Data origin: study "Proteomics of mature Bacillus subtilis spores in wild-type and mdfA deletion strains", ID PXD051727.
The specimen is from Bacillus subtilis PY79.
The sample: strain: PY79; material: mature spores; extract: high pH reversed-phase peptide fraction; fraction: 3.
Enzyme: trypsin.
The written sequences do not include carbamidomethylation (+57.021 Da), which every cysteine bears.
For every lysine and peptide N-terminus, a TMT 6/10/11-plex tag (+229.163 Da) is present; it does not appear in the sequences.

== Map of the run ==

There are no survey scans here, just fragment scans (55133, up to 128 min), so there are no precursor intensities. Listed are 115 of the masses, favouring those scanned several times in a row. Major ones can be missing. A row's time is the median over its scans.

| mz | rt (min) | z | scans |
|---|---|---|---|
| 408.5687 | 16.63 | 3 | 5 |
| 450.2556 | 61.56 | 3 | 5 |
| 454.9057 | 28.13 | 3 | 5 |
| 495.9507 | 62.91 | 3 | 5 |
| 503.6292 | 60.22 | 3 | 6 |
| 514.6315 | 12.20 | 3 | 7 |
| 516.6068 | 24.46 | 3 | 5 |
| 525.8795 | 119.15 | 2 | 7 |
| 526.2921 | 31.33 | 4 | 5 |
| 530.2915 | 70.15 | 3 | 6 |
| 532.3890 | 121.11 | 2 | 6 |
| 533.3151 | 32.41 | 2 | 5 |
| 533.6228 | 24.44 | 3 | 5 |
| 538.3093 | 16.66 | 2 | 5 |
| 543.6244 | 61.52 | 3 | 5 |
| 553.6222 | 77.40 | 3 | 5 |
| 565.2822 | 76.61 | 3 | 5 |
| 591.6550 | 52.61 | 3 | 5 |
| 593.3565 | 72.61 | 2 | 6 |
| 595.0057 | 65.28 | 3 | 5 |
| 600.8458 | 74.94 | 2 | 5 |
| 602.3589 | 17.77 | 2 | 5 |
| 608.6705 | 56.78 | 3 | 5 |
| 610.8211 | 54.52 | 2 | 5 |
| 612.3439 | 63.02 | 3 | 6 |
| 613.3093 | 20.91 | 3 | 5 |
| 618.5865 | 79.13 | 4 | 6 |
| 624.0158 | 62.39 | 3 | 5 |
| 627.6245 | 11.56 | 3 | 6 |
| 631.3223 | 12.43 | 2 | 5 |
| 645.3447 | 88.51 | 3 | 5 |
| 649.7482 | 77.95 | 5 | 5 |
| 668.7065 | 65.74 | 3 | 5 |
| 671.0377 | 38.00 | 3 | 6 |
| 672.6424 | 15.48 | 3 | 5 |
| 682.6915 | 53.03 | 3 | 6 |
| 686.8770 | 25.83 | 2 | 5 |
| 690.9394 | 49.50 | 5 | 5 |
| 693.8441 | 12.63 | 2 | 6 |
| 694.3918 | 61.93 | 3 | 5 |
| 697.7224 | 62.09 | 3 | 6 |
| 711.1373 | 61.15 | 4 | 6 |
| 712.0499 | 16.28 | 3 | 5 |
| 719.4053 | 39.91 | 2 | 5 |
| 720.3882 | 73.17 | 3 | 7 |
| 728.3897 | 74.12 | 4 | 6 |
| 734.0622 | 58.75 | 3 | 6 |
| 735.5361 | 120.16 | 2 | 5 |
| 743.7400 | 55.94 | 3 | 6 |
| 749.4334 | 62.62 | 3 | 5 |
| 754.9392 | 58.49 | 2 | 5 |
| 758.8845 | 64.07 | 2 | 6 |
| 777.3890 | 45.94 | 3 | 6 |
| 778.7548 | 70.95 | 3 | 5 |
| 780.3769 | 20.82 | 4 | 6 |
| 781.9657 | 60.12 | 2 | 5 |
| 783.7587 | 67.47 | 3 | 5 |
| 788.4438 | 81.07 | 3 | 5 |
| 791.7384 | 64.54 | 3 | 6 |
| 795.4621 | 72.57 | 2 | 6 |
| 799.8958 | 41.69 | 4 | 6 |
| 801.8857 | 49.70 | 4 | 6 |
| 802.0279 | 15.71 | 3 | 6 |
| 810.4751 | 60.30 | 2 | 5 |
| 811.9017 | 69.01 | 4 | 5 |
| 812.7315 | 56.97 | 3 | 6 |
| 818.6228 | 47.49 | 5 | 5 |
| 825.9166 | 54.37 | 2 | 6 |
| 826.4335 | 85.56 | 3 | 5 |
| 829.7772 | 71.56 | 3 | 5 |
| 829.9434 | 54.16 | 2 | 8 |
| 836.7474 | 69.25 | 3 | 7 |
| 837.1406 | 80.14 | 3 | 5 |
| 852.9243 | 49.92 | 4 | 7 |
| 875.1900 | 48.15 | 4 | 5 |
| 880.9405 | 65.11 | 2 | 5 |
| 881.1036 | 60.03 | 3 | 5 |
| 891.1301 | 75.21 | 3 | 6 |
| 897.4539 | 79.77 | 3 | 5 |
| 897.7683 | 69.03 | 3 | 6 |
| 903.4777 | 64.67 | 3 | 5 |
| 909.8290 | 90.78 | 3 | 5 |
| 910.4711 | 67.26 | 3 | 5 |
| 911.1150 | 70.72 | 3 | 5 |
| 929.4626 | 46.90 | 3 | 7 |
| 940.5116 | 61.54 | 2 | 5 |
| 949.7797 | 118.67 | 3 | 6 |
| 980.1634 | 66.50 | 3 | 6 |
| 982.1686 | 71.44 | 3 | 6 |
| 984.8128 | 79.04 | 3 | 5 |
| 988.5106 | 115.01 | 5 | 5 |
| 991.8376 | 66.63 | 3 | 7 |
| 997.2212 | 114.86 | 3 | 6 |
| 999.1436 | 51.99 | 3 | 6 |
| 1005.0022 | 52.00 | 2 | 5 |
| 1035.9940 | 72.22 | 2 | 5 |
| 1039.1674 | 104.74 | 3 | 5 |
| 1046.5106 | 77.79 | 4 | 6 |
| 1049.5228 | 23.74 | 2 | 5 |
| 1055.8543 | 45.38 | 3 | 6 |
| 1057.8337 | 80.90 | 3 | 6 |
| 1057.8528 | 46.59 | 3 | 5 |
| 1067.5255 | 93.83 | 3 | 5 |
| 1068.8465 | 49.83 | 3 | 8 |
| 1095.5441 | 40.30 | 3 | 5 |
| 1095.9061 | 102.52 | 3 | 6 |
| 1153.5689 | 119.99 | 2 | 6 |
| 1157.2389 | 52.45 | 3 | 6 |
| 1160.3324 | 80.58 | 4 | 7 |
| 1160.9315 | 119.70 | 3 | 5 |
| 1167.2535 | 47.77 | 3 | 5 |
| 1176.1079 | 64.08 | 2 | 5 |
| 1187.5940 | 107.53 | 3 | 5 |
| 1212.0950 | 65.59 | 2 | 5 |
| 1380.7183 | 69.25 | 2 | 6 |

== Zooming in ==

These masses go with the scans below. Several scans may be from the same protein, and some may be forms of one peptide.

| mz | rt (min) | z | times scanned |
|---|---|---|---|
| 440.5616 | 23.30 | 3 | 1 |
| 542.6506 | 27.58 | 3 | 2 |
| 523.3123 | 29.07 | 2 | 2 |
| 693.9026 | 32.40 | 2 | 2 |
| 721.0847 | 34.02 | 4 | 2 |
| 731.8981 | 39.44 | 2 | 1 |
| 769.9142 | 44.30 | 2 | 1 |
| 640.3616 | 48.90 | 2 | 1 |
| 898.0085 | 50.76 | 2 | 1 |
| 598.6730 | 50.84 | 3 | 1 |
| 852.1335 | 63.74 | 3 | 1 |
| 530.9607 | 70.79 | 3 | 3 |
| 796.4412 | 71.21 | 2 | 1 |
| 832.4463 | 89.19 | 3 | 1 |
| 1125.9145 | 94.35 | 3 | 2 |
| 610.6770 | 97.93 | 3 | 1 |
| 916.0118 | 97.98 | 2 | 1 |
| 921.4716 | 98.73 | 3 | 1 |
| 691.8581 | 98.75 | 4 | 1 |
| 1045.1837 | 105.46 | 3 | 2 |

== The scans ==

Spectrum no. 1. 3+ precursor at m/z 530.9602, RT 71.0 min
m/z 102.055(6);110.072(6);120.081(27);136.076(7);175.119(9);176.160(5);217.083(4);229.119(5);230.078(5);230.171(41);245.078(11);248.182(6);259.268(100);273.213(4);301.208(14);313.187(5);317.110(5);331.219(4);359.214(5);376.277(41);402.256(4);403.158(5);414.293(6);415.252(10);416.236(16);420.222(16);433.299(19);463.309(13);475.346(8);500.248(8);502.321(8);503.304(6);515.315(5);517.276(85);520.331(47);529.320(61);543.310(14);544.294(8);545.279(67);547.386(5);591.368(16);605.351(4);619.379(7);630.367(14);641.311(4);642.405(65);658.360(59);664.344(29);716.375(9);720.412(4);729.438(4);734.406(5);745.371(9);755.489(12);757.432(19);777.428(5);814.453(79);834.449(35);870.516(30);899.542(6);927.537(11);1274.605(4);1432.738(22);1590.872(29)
Peak identities: imm(E) at 102.055 | imm(F) at 120.081 | y1 at 175.119 | whole tag at 230.171 | a1 at 331.219 | b1 at 359.214 | b2 at 416.236 | y4 at 420.222 | y5-NH3 at 500.248 | y5 at 517.276 | b3 at 545.279 | a4 at 630.367 | b4 at 658.360 | y6 at 664.344 | a5 at 729.438 | b5 at 757.432 | y7 at 777.428 | b6 at 814.453 | y8 at 834.449 | a7 at 899.542 | b7 at 927.537 | parent at 1590.872
Hits:
  EGEIVGIFPSGTR, 0.99
Source protein: 1-acyl-sn-glycerol-3-phosphate acyltransferase (plsC, O07584)
Likely interfering peptide: AIDLLDEAGSK/3 at m/z 530.64, with y1 at 376.277 | b2 at 414.293 | y2 at 463.309 | y3 at 520.331 | b3 at 529.320 | y4 at 591.368 | b4 at 642.405 | y5 at 720.412 | b5 at 755.489 | b6 at 870.516

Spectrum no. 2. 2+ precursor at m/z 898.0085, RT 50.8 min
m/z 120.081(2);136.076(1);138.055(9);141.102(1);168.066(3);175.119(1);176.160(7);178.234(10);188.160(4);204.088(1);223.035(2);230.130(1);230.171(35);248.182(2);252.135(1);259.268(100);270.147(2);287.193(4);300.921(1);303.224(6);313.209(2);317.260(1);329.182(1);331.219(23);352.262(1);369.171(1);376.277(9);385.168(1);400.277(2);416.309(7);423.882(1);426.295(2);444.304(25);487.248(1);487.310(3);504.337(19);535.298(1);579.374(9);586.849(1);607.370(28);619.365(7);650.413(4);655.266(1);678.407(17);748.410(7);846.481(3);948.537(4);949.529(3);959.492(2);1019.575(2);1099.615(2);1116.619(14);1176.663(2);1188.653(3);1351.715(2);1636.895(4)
Peak identities: imm(Y) at 136.076 | whole tag at 230.171 | int PAT-H2O at 252.135 | int PAT at 270.147 | a1 at 303.224 | b1 at 331.219 | y1 at 376.277 | a2 at 416.309 | b2-H2O at 426.295 | b2 at 444.304 | y2-NH3 at 487.310 | y2 at 504.337 | a3 at 579.374 | b3 at 607.370 | y3 at 619.365 | a4 at 650.413 | b4 at 678.407 | y4 at 748.410 | y7 at 1019.575 | y8 at 1116.619
Hits:
  TIYAPATVEDQK isolated at M+1, 0.99
Source protein: Cyclic-di-AMP phosphodiesterase PgpH (pgpH, P46344)

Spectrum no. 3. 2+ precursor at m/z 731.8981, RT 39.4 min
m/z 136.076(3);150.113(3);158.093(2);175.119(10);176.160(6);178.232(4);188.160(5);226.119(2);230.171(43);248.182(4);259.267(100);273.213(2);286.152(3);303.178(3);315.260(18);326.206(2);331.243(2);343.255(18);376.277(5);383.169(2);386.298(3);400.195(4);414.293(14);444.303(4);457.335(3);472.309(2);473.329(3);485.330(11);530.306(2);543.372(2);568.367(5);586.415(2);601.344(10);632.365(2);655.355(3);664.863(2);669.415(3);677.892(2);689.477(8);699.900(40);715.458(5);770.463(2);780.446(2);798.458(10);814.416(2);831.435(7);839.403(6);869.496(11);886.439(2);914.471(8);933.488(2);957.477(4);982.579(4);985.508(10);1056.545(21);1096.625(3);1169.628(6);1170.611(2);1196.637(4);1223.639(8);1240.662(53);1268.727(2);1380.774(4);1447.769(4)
Peak identities: y1-NH3 at 158.093 | y1 at 175.119 | whole tag at 230.171 | y2-NH3 at 286.152 | y2 at 303.178 | a1 at 315.260 | b1 at 343.255 | a2 at 386.298 | y3-NH3 at 400.195 | b2 at 414.293 | a3 at 457.335 | b3 at 485.330 | y4 at 530.306 | b4-CH4SO at 568.367 | y5 at 601.344 | b4 at 632.365 | b5-CH4SO at 669.415 | parent-CH4SO 2+ at 699.900 | b6-CH4SO at 798.458 | y7-NH3 at 814.416 | y7 at 831.435 | b7-CH4SO at 869.496 | y8-CH4SO at 914.471 | b7 at 933.488 | b8-CH4SO at 982.579 | y9-CH4SO at 985.508 | y10-CH4SO at 1056.545 | b9-CH4SO at 1096.625
Hits:
  LAAM(ox)TEALNQR, 0.99
Source protein: 1-acyl-sn-glycerol-3-phosphate acyltransferase (plsC, O07584)

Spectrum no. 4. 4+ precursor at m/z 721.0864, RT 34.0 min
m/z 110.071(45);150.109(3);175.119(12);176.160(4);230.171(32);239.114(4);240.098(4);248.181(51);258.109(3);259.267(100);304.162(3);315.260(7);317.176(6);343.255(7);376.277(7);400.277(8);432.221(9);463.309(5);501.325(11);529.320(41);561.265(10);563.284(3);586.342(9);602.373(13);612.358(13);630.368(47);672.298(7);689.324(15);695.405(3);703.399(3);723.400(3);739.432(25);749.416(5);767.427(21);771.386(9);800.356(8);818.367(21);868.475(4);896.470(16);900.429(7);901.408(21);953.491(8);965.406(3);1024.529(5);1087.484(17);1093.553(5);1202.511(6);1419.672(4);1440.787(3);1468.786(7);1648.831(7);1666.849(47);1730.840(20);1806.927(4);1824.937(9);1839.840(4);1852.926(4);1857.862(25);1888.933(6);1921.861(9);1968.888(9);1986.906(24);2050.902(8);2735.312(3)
Peak identities: no ion series assigned
Hits: unknown

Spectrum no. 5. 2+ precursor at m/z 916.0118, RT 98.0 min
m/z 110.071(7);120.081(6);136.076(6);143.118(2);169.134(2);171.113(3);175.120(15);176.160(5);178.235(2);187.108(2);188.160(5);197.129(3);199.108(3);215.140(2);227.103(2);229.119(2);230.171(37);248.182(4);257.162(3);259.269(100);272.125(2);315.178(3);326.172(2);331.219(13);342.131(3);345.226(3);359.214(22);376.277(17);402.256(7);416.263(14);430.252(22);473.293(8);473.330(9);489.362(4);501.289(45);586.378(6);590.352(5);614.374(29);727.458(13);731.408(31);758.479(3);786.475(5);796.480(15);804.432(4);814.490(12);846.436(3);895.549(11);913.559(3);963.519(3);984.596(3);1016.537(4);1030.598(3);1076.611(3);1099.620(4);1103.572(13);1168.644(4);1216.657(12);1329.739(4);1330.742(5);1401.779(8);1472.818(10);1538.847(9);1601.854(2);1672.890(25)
Peak identities: int VA-CO at 143.118 | int VA at 171.113 | y1 at 175.120 | int SV at 187.108 | int VE at 229.119 | whole tag at 230.171 | y2-NH3 at 257.162 | int EAA at 272.125 | a1 at 331.219 | y3 at 345.226 | b1 at 359.214 | a2 at 402.256 | y4 at 416.263 | b2 at 430.252 | a3 at 473.293 | b3 at 501.289 | a4 at 586.378 | b4 at 614.374 | b5 at 727.458 | y7 at 731.408 | b6-H2O at 796.480 | b6 at 814.490 | y8 at 846.436 | b7-H2O at 895.549 | b7 at 913.559 | b8 at 984.596 | y10 at 1016.537 | b9 at 1099.620 | y11 at 1103.572 | b10-H2O at 1168.644 | y12 at 1216.657 | y13 at 1329.739 | y13 M+1 at 1330.742
Hits:
  EAAIISVADSVEAAVR isolated at M+1, 0.99
Source protein: Cyclic-di-AMP phosphodiesterase PgpH (pgpH, P46344)

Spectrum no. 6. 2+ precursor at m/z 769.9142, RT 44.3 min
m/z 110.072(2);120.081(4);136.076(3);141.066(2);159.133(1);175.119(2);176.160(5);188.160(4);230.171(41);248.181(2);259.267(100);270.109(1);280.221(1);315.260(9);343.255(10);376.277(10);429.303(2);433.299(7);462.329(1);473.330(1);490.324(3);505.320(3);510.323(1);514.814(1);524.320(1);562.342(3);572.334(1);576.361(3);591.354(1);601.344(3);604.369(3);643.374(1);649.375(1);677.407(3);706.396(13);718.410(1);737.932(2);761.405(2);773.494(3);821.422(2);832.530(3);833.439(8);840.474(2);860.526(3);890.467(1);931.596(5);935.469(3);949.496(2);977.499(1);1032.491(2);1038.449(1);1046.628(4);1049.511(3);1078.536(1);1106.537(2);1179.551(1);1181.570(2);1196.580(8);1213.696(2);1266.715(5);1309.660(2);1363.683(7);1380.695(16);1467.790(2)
Peak identities: imm(F) at 120.081 | whole tag at 230.171 | a1 at 315.260 | b1 at 343.255 | y1 at 376.277 | y2 at 433.299 | a2 at 462.329 | b2 at 490.324 | y3 at 562.342 | b3 at 604.369 | y4 at 649.375 | y5 at 706.396 | b4 at 718.410 | parent-NH3 2+ at 761.405 | y6 at 821.422 | b5 at 833.439 | b6 at 890.467 | y7 at 935.469 | a7 at 949.496 | b7 at 977.499 | y8-NH3 at 1032.491 | y8 at 1049.511 | a8 at 1078.536 | b8 at 1106.537 | y9-NH3 at 1179.551 | y9 at 1196.580
Hits:
  IFNNDGSEGK, 0.99
Source protein: Diaminopimelate epimerase (dapF, O32114)

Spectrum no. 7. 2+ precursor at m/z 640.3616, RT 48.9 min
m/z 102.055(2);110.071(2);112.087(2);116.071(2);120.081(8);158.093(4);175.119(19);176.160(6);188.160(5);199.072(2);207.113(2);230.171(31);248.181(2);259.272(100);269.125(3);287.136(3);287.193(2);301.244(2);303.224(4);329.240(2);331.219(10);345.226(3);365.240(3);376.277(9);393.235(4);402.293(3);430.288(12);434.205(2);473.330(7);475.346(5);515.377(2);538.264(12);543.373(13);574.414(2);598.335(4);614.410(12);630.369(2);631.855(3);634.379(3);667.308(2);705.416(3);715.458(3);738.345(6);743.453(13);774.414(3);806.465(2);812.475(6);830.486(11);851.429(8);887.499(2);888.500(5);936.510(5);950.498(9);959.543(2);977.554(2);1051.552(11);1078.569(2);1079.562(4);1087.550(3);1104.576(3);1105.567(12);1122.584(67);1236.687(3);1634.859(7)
Peak identities: imm(E) at 102.055 | imm(R-NH3) at 112.087 | y1-NH3 at 158.093 | y1 at 175.119 | whole tag at 230.171 | y3 at 345.226 | a1 at 365.240 | b1 at 393.235 | parent-NH3 2+ at 631.855 | b4 at 634.379 | b5 at 705.416 | y8 at 774.414 | b6 at 806.465 | y9 at 887.499
Hits:
  YLGAATEIGR, 0.90
Source protein: Cyclic-di-AMP phosphodiesterase PgpH (pgpH, P46344)
Likely interfering peptide: TVIAESFER/2 at m/z 640.86, with b2 at 430.288 | y4 at 538.264 | b3 at 543.373 | b4 at 614.410 | y5 at 667.308 | y6 at 738.345 | b5 at 743.453 | b6 at 830.486 | y7 at 851.429 | y8 at 950.498 | b7 at 977.554

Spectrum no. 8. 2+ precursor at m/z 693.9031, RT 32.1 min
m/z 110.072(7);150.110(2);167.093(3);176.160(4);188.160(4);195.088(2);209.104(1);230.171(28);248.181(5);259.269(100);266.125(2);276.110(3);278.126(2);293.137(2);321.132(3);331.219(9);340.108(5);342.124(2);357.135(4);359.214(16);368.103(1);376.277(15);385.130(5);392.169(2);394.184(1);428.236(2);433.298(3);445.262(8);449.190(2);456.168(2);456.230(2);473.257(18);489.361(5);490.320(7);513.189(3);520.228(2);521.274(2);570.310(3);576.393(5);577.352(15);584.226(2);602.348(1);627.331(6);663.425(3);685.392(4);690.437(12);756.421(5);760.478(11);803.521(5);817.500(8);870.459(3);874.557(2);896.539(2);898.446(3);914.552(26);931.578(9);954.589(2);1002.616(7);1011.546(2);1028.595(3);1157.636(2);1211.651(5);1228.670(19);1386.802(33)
Peak identities: whole tag at 230.171 | a1 at 331.219 | b1 at 359.214 | y1 at 376.277 | a2 at 445.262 | b2-NH3 at 456.230 | b2 at 473.257 | y2 at 489.361 | b3 at 570.310 | y3 at 576.393 | b4 at 627.331 | y4 at 663.425 | parent-NH3 2+ at 685.392 | y5 at 760.478 | y6 at 817.500 | a7 at 870.459 | y7-H2O at 896.539 | b7 at 898.446 | y7 at 914.552 | y8 at 1028.595 | parent at 1386.802
Hits:
  ENPGPSSIK, 0.99
Source protein: 1-acyl-sn-glycerol-3-phosphate acyltransferase (plsC, O07584)

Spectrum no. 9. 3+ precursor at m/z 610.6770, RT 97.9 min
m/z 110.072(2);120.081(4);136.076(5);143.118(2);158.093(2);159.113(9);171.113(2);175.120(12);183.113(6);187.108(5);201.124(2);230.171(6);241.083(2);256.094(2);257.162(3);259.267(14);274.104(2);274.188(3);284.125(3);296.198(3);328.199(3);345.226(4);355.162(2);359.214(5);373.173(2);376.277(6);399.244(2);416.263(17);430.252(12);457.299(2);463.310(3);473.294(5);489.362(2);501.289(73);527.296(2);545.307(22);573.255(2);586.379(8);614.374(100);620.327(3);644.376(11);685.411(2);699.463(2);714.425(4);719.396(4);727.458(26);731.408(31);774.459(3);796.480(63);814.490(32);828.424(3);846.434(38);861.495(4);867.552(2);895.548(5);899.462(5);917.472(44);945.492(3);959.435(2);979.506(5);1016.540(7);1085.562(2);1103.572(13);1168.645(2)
Peak identities: int VA-CO at 143.118 | y1-NH3 at 158.093 | int SV-CO at 159.113 | int VA at 171.113 | y1 at 175.120 | int IS-H2O at 183.113 | int SV at 187.108 | int IS at 201.124 | whole tag at 230.171 | int ADS-H2O at 256.094 | y2-NH3 at 257.162 | int ADS at 274.104 | y2 at 274.188 | y3-NH3 at 328.199 | y3 at 345.226 | b1 at 359.214 | int SVAD at 373.173 | y4 at 416.263 | b2 at 430.252 | a3 at 473.294 | b3 at 501.289 | y5-H2O at 527.296 | y5 at 545.307 | a4 at 586.379 | b4 at 614.374 | y6 at 644.376 | a5 at 699.463 | b5 at 727.458 | y7 at 731.408 | b6-H2O at 796.480 | b6 at 814.490 | y8-H2O at 828.424 | y8 at 846.434 | b7-H2O at 895.548 | y9-H2O at 899.462 | y9 at 917.472 | y10 at 1016.540 | y11-H2O at 1085.562 | y11 at 1103.572 | b10-H2O at 1168.645
Hits:
  EAAIISVADSVEAAVR, 0.99
Source protein: Cyclic-di-AMP phosphodiesterase PgpH (pgpH, P46344)

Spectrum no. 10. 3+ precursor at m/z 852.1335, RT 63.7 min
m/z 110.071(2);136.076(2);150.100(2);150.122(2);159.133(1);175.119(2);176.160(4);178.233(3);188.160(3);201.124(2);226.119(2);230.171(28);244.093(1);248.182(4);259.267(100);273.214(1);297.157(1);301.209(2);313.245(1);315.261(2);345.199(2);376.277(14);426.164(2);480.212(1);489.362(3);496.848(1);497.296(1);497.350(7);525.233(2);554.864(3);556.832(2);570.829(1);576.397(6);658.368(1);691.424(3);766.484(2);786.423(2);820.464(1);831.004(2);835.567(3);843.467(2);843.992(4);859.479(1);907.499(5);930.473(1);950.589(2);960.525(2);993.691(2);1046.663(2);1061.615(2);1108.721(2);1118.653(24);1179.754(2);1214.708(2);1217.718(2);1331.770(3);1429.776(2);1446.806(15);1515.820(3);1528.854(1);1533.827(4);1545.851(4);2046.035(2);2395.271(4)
Peak identities: whole tag at 230.171 | b1 at 345.199 | y1 at 376.277 | y2 at 489.362 | y3 at 576.397 | y4 at 691.424 | y5 at 820.464 | y6 at 907.499 | b6 at 1118.653 | b7 at 1217.718 | b8 at 1331.770 | b9-NH3 at 1429.776 | b9 at 1446.806 | b10-H2O at 1515.820 | b10 at 1533.827
Hits:
  DKLTSDVNDSISEDSIK isolated at M+1, 0.99
Source protein: Cyclic-di-AMP phosphodiesterase PgpH (pgpH, P46344)

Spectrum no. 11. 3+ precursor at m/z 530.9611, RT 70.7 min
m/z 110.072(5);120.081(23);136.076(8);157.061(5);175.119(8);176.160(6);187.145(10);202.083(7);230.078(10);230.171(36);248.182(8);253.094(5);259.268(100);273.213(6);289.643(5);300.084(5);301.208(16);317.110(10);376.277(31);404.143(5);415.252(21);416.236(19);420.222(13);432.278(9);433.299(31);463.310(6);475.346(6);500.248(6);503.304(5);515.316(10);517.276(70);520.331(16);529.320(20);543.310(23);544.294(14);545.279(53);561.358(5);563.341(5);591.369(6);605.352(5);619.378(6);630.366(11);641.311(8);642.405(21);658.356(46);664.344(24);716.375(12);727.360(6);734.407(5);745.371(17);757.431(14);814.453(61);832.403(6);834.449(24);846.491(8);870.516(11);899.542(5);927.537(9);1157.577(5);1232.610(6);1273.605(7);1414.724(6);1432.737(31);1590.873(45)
Same precursor as scan 1 and at about the same time. Recurring here: scan 1's b5, b6, b7, y1, y4, y5, y6 and y8.
Peak identities: imm(F) at 120.081 | y1 at 175.119 | whole tag at 230.171 | b2 at 416.236 | y4 at 420.222 | y5-NH3 at 500.248 | y5 at 517.276 | b3 at 545.279 | y6 at 664.344 | b5 at 757.431 | b6 at 814.453 | y8 at 834.449 | a7 at 899.542 | b7 at 927.537 | parent at 1590.873
Hits:
  EGEIVGIFPSGTR, 0.99
Source protein: 1-acyl-sn-glycerol-3-phosphate acyltransferase (plsC, O07584)
Likely interfering peptide: AIDLLDEAGSK/3 at m/z 530.64, with y1 at 376.277 | y2 at 463.310 | y3 at 520.331 | b3 at 529.320 | y4 at 591.369 | b4 at 642.405 | b6 at 870.516

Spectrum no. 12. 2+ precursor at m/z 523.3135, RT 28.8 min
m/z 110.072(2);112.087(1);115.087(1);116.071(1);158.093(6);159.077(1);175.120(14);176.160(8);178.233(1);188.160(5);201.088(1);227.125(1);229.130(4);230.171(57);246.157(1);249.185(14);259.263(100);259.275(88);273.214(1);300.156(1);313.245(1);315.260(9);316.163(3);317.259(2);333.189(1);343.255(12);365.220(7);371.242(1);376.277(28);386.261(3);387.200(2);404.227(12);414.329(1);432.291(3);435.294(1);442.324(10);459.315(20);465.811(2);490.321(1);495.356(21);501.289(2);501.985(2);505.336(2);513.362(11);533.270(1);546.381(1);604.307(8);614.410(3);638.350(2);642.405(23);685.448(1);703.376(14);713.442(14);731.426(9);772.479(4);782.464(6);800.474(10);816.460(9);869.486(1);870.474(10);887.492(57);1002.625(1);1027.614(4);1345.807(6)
Peak identities: imm(R-NH3) at 112.087 | y1-NH3 at 158.093 | y1 at 175.120 | y2-NH3 at 229.130 | whole tag at 230.171 | y2 at 246.157 | int VAE at 300.156 | a1 at 315.260 | y3-NH3 at 316.163 | y3 at 333.189 | b1 at 343.255 | y4-NH3 at 387.200 | y4 at 404.227 | a2 at 414.329 | b2 at 442.324 | b3-H2O at 495.356 | b3 at 513.362 | y5 at 533.270 | y6 at 604.307 | a4 at 614.410 | b4 at 642.405 | a5 at 685.448 | y7 at 703.376 | b5 at 713.442 | a6 at 772.479 | b6-H2O at 782.464 | b6 at 800.474
Hits:
  LVAEASAR, 0.99
Source protein: Stage V sporulation protein B (spoVB, Q00758)

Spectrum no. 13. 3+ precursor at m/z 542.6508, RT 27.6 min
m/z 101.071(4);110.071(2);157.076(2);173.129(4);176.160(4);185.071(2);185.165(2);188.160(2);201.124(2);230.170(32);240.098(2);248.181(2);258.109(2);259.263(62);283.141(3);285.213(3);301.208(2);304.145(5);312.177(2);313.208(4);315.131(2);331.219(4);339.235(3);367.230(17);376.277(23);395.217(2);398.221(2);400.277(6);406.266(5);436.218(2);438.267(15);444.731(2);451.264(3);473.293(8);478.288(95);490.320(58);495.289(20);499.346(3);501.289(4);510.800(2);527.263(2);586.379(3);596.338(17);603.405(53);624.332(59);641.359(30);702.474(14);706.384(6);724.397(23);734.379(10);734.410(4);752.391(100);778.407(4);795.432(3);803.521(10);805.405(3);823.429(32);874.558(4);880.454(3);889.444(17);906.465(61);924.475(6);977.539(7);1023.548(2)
Peak identities: imm(Q) at 101.071 | imm(H) at 110.071 | int TV-CO at 173.129 | int TV at 201.124 | whole tag at 230.170 | int EQ-H2O at 240.098 | int EQ at 258.109 | int GEQ at 315.131 | a1 at 339.235 | b1 at 367.230 | y1 at 376.277 | b2 at 438.267 | y2-NH3 at 473.293 | y2 at 490.320 | b3 at 495.289 | y3-NH3 at 586.379 | a4 at 596.338 | y3 at 603.405 | b4 at 624.332 | y4 at 702.474 | a5 at 724.397 | b5-H2O at 734.379 | b5 at 752.391 | a6 at 795.432 | y5 at 803.521 | b6 at 823.429 | y6 at 874.558 | b7-H2O at 906.465 | b7 at 924.475 | b8 at 1023.548
Hits:
  HAGEQATVINK, 0.99
Source protein: Uncharacterized membrane protein YuiD (yuiD, O32107)

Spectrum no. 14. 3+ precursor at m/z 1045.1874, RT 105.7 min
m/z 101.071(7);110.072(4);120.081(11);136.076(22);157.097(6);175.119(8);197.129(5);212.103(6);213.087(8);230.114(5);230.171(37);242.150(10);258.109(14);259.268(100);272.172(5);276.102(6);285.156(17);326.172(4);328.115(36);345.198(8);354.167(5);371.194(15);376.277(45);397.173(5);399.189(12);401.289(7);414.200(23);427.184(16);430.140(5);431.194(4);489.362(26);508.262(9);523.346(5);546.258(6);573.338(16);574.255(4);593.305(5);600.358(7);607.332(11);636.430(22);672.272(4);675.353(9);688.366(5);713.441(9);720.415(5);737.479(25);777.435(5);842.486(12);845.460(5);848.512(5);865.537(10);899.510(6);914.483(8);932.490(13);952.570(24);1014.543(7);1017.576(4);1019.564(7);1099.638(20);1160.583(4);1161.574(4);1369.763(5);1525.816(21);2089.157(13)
Peak identities: no ion series assigned
Hits: none found

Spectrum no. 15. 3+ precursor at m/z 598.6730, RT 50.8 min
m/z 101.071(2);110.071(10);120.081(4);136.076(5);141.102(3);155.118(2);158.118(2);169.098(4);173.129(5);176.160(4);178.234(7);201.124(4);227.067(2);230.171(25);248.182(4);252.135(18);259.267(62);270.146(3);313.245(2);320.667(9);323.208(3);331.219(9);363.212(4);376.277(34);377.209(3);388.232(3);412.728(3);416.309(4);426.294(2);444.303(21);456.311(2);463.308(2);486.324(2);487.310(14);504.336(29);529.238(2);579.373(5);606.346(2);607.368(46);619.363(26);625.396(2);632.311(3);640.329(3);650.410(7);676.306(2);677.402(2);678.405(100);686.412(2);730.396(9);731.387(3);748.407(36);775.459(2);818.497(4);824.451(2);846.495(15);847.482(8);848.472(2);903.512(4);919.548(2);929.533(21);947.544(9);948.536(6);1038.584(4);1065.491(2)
Peak identities: imm(Q) at 101.071 | imm(Y) at 136.076 | int AP-CO at 141.102 | int AP at 169.098 | int TV-CO at 173.129 | int TV at 201.124 | whole tag at 230.171 | int PAT-H2O at 252.135 | int PAT at 270.146 | b1 at 331.219 | y1 at 376.277 | a2 at 416.309 | b2-H2O at 426.294 | b2 at 444.303 | y2-H2O at 486.324 | y2-NH3 at 487.310 | y2 at 504.336 | a3 at 579.373 | b3 at 607.368 | y3 at 619.363 | a4 at 650.410 | b4 at 678.405 | y4-H2O at 730.396 | y4-NH3 at 731.387 | y4 at 748.407 | b5 at 775.459 | a6 at 818.497 | b6 at 846.495 | y5 at 847.482 | a7 at 919.548 | b7-H2O at 929.533 | b7 at 947.544
Hits:
  TIYAPATVEDQK, 0.99
Source protein: Cyclic-di-AMP phosphodiesterase PgpH (pgpH, P46344)

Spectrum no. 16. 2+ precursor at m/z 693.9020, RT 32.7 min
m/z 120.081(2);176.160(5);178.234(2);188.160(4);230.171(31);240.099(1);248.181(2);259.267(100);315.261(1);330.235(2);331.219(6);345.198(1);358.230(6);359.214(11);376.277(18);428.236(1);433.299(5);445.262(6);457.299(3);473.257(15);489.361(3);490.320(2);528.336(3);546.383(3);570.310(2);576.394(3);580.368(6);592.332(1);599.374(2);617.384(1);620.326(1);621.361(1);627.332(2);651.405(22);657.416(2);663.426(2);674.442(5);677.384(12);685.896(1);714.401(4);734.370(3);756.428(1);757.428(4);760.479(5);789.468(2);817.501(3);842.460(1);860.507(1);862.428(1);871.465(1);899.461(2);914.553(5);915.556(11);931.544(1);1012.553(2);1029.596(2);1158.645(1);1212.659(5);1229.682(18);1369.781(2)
The same precursor as scan 8. Shared peaks include that scan's b4, y1, y2, y3, y4, y5, y6 and y7.
Peak identities: whole tag at 230.171 | a1 at 331.219 | b1 at 359.214 | y1 at 376.277 | a2 at 445.262 | b2 at 473.257 | y2 at 489.361 | b3 at 570.310 | y3 at 576.394 | b4 at 627.332 | y4 at 663.426 | y5 at 760.479 | y6 at 817.501 | y7 at 914.553
Hits:
  ENPGPSSIK, 0.99
Source protein: 1-acyl-sn-glycerol-3-phosphate acyltransferase (plsC, O07584)
Likely interfering peptide: DQFNQQQQSQMNK/3 at m/z 694.69, with y2 at 490.320 | b3 at 620.326 | y3 at 621.361 | b4 at 734.370 | b5 at 862.428

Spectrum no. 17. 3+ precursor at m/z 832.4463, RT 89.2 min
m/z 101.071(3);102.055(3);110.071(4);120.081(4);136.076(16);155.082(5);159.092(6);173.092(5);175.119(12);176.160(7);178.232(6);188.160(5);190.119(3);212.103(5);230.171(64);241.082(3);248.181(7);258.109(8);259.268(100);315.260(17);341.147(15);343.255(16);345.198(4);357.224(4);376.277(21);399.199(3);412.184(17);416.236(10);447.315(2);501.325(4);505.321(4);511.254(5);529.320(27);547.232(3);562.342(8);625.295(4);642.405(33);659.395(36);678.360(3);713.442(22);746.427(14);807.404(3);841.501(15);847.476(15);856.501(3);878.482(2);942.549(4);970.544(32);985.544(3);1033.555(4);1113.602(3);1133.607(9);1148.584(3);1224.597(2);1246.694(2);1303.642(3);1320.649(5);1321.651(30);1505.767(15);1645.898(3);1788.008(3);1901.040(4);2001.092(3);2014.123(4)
Peak identities: no ion series assigned
Hits: unidentified

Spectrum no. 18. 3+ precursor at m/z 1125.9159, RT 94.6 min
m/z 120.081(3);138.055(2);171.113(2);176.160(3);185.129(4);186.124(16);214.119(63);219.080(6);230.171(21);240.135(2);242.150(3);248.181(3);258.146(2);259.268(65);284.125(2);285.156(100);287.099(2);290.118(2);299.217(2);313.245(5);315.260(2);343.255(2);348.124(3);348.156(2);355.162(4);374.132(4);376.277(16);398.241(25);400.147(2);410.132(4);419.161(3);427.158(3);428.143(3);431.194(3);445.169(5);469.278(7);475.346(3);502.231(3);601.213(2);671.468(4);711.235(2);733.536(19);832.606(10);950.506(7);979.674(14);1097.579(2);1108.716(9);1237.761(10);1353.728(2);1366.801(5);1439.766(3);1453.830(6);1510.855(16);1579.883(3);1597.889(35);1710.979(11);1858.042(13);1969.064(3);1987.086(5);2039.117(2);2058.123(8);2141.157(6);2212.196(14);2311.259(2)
Peak identities: no ion series assigned
Hits: unknown

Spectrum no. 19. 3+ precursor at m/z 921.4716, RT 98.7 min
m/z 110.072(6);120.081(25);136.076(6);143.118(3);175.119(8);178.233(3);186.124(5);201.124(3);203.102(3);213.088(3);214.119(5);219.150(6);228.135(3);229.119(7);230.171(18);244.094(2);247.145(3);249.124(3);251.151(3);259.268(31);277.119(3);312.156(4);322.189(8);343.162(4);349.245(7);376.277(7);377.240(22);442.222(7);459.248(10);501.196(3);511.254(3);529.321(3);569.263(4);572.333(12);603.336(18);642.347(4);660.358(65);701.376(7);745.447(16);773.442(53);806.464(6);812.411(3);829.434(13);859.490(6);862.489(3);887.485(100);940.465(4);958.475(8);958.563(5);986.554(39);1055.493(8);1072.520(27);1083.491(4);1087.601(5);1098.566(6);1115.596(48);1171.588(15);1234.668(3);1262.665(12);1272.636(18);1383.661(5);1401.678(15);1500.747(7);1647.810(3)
Peak identities: imm(H) at 110.072 | imm(F) at 120.081 | y1 at 175.119 | int NV-CO at 186.124 | int TV at 201.124 | int NV at 214.119 | int FV-CO at 219.150 | int IN at 228.135 | int VE at 229.119 | whole tag at 230.171 | int NE at 244.094 | int FV at 247.145 | int EF-CO at 249.124 | int LH at 251.151 | int EF at 277.119 | y2 at 322.189 | int NVE at 343.162 | a1 at 349.245 | b1 at 377.240 | y3-NH3 at 442.222 | y3 at 459.248 | int NEQE at 501.196 | int PEGIN at 511.254 | y4 at 572.333 | b3 at 603.336 | b4-H2O at 642.347 | b4 at 660.358 | y5 at 701.376 | a5 at 745.447 | b5 at 773.442 | y6-NH3 at 812.411 | y6 at 829.434 | a6 at 859.490 | b6 at 887.485 | y7-H2O at 940.465 | y7 at 958.475 | a7 at 958.563 | b7 at 986.554 | y8-NH3 at 1055.493 | y8 at 1072.520 | a8 at 1087.601 | b8-NH3 at 1098.566 | b8 at 1115.596 | y9 at 1171.588 | a9 at 1234.668 | b9 at 1262.665 | y10 at 1272.636 | y11-H2O at 1383.661 | y11 at 1401.678 | y12 at 1500.747 | y13 at 1647.810
Hits:
  FPEGINVEFVETVNEQELHFR, 0.99
Source protein: Diaminopimelate epimerase (dapF, O32114)

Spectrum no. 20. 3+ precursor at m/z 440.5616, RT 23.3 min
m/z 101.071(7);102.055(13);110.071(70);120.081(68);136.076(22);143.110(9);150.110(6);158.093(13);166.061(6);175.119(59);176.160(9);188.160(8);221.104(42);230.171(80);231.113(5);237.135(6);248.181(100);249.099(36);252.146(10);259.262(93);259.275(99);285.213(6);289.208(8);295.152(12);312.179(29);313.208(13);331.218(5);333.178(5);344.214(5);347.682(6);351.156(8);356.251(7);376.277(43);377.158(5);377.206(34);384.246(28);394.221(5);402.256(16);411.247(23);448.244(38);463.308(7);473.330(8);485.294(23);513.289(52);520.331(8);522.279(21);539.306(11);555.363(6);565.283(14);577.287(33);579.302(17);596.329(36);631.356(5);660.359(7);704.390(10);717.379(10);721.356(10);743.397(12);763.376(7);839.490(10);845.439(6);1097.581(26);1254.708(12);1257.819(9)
Peak identities: imm(Q) at 101.071 | imm(E) at 102.055 | imm(H) at 110.071 | imm(F) at 120.081 | y1-NH3 at 158.093 | y1 at 175.119 | whole tag at 230.171 | y2-NH3 at 295.152 | y2 at 312.179 | b1 at 377.206 | b2-CH4SO at 384.246 | y3-NH3 at 394.221 | y3 at 411.247 | b2 at 448.244 | b3-CH4SO at 513.289 | y4-NH3 at 522.279 | y4 at 539.306 | b3 at 577.287 | y5-NH3 at 579.302 | y5 at 596.329 | b4-CH4SO at 660.359 | b5-CH4SO at 717.379 | y6 at 743.397 | b6-CH4SO at 845.439
Hits:
  M(ox)AEFGQVHR, 0.99
Source protein: Threonine--tRNA ligase 2 (thrZ, P18256)

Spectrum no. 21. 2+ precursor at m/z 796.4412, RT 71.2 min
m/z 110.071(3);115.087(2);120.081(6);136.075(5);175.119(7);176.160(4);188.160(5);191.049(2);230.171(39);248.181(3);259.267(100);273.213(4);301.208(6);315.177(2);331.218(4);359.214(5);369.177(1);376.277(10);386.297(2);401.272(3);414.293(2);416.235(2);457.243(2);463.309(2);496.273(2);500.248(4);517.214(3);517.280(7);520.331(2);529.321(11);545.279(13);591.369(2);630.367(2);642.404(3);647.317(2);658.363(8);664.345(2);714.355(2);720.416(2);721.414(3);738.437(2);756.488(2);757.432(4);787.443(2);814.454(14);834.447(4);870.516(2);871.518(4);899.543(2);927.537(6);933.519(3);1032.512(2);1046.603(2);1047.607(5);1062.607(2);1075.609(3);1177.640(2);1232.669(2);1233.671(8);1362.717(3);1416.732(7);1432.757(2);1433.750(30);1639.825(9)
Peak identities: imm(F) at 120.081 | y1 at 175.119 | whole tag at 230.171 | y3-H2O at 315.177 | a1 at 331.218 | b1 at 359.214 | b2 at 416.235 | y5-NH3 at 500.248 | y5 at 517.280 | b3 at 545.279 | a4 at 630.367 | y6-NH3 at 647.317 | b4 at 658.363 | y6 at 664.345 | b5 at 757.432 | b6 at 814.454 | y8 at 834.447 | a7 at 899.543 | b7 at 927.537 | y9 at 933.519 | y10 at 1046.603 | y10 M+1 at 1047.607 | y12 at 1232.669 | y12 M+1 at 1233.671
Hits:
  EGEIVGIFPSGTR isolated at M+1, 0.99
Source protein: 1-acyl-sn-glycerol-3-phosphate acyltransferase (plsC, O07584)

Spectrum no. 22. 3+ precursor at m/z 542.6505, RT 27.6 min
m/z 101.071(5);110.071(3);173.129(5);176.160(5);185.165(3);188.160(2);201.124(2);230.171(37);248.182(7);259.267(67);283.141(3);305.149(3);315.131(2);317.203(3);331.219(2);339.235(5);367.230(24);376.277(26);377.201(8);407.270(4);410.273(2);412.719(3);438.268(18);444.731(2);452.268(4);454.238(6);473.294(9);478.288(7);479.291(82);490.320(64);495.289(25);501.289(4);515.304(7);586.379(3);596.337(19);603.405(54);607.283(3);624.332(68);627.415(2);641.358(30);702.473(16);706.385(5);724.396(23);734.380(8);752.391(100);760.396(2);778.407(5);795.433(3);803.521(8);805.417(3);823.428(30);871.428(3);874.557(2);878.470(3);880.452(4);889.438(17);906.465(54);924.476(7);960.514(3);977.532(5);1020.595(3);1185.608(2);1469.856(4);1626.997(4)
The same precursor as scan 13 and at about the same time. The peaks in common include scan 13's b6, b7, y1, y2, y3, y4, y5 and y6.
Peak identities: imm(Q) at 101.071 | imm(H) at 110.071 | int TV-CO at 173.129 | int TV at 201.124 | whole tag at 230.171 | int GEQ at 315.131 | a1 at 339.235 | b1 at 367.230 | y1 at 376.277 | a2 at 410.273 | b2 at 438.268 | y2-NH3 at 473.294 | y2 at 490.320 | b3 at 495.289 | y3-NH3 at 586.379 | a4 at 596.337 | y3 at 603.405 | b4 at 624.332 | y4 at 702.473 | a5 at 724.396 | b5-H2O at 734.380 | b5 at 752.391 | a6 at 795.433 | y5 at 803.521 | b6-H2O at 805.417 | b6 at 823.428 | y6 at 874.557 | b7-H2O at 906.465 | b7 at 924.476
Hits:
  HAGEQATVINK, 0.99
Source protein: Uncharacterized membrane protein YuiD (yuiD, O32107)

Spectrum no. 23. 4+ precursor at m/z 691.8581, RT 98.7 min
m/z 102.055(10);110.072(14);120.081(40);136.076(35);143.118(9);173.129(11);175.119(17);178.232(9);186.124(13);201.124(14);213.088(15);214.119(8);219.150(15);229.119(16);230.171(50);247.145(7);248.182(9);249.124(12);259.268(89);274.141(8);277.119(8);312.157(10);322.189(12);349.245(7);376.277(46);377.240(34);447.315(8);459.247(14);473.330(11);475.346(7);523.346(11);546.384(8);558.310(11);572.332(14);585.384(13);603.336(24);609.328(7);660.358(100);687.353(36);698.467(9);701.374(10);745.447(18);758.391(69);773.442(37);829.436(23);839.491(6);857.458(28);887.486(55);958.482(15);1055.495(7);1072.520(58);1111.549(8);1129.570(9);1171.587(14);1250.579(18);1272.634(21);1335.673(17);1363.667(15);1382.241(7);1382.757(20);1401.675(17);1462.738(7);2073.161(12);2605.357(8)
Peak identities: imm(E) at 102.055 | imm(H) at 110.072 | imm(F) at 120.081 | int TV-CO at 173.129 | y1 at 175.119 | int NV-CO at 186.124 | int TV at 201.124 | int NV at 214.119 | int FV-CO at 219.150 | int VE at 229.119 | whole tag at 230.171 | int FV at 247.145 | int EF-CO at 249.124 | int EF at 277.119 | y2 at 322.189 | a1 at 349.245 | b1 at 377.240 | y3 at 459.247 | y4 at 572.332 | b3 at 603.336 | b4 at 660.358 | y5 at 701.374 | a5 at 745.447 | b5 at 773.442 | y6 at 829.436 | b6 at 887.486 | y7 at 958.482 | y8-NH3 at 1055.495 | y8 at 1072.520 | y9 at 1171.587 | y10 at 1272.634 | y11 at 1401.675
Hits:
  FPEGINVEFVETVNEQELHFR isolated at M+2, 0.99
Source protein: Diaminopimelate epimerase (dapF, O32114)

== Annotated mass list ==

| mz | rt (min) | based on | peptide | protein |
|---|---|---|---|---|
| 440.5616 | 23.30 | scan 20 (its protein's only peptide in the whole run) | M(ox)AEFGQVHR | thrZ (rests on one peptide) |
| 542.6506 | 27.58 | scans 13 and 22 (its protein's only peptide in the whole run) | HAGEQATVINK | yuiD (rests on one peptide) |
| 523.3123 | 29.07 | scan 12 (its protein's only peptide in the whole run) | LVAEASAR | spoVB (rests on one peptide) |
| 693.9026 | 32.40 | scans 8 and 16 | ENPGPSSIK | plsC |
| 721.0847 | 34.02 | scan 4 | no label | - |
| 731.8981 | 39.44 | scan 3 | LAAM(ox)TEALNQR | plsC |
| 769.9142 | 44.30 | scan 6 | IFNNDGSEGK | dapF |
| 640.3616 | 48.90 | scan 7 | YLGAATEIGR | pgpH |
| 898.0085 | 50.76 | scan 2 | TIYAPATVEDQK isolated at M+1 | pgpH |
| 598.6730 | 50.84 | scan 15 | TIYAPATVEDQK | pgpH |
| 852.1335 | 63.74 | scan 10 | DKLTSDVNDSISEDSIK isolated at M+1 | pgpH |
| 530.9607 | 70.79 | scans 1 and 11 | EGEIVGIFPSGTR | plsC |
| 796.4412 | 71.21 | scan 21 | EGEIVGIFPSGTR isolated at M+1 | plsC |
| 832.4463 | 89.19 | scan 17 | no label | - |
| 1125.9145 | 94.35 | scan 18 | no label | - |
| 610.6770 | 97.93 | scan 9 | EAAIISVADSVEAAVR | pgpH |
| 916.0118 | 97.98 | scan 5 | EAAIISVADSVEAAVR isolated at M+1 | pgpH |
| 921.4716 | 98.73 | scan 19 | FPEGINVEFVETVNEQELHFR | dapF |
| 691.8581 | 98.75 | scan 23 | FPEGINVEFVETVNEQELHFR isolated at M+2 | dapF |
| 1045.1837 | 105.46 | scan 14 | no label | - |

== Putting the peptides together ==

- Scans 1, 3, 8, 11, 16 and 21: 3 peptides of 1-acyl-sn-glycerol-3-phosphate acyltransferase (plsC, O07584). These scans cover residues 86-94, 102-114 and 178-188 of its 199 residues.
- Scans 2, 5, 7, 9, 10 and 15: 4 peptides of Cyclic-di-AMP phosphodiesterase PgpH (pgpH, P46344). These scans cover residues 60-71, 134-150, 204-213 and 630-645 of its 711 residues.
- Scans 6, 19 and 23: 2 peptides of Diaminopimelate epimerase (dapF, O32114). These scans cover residues 65-74 and 194-214 of its 284 residues.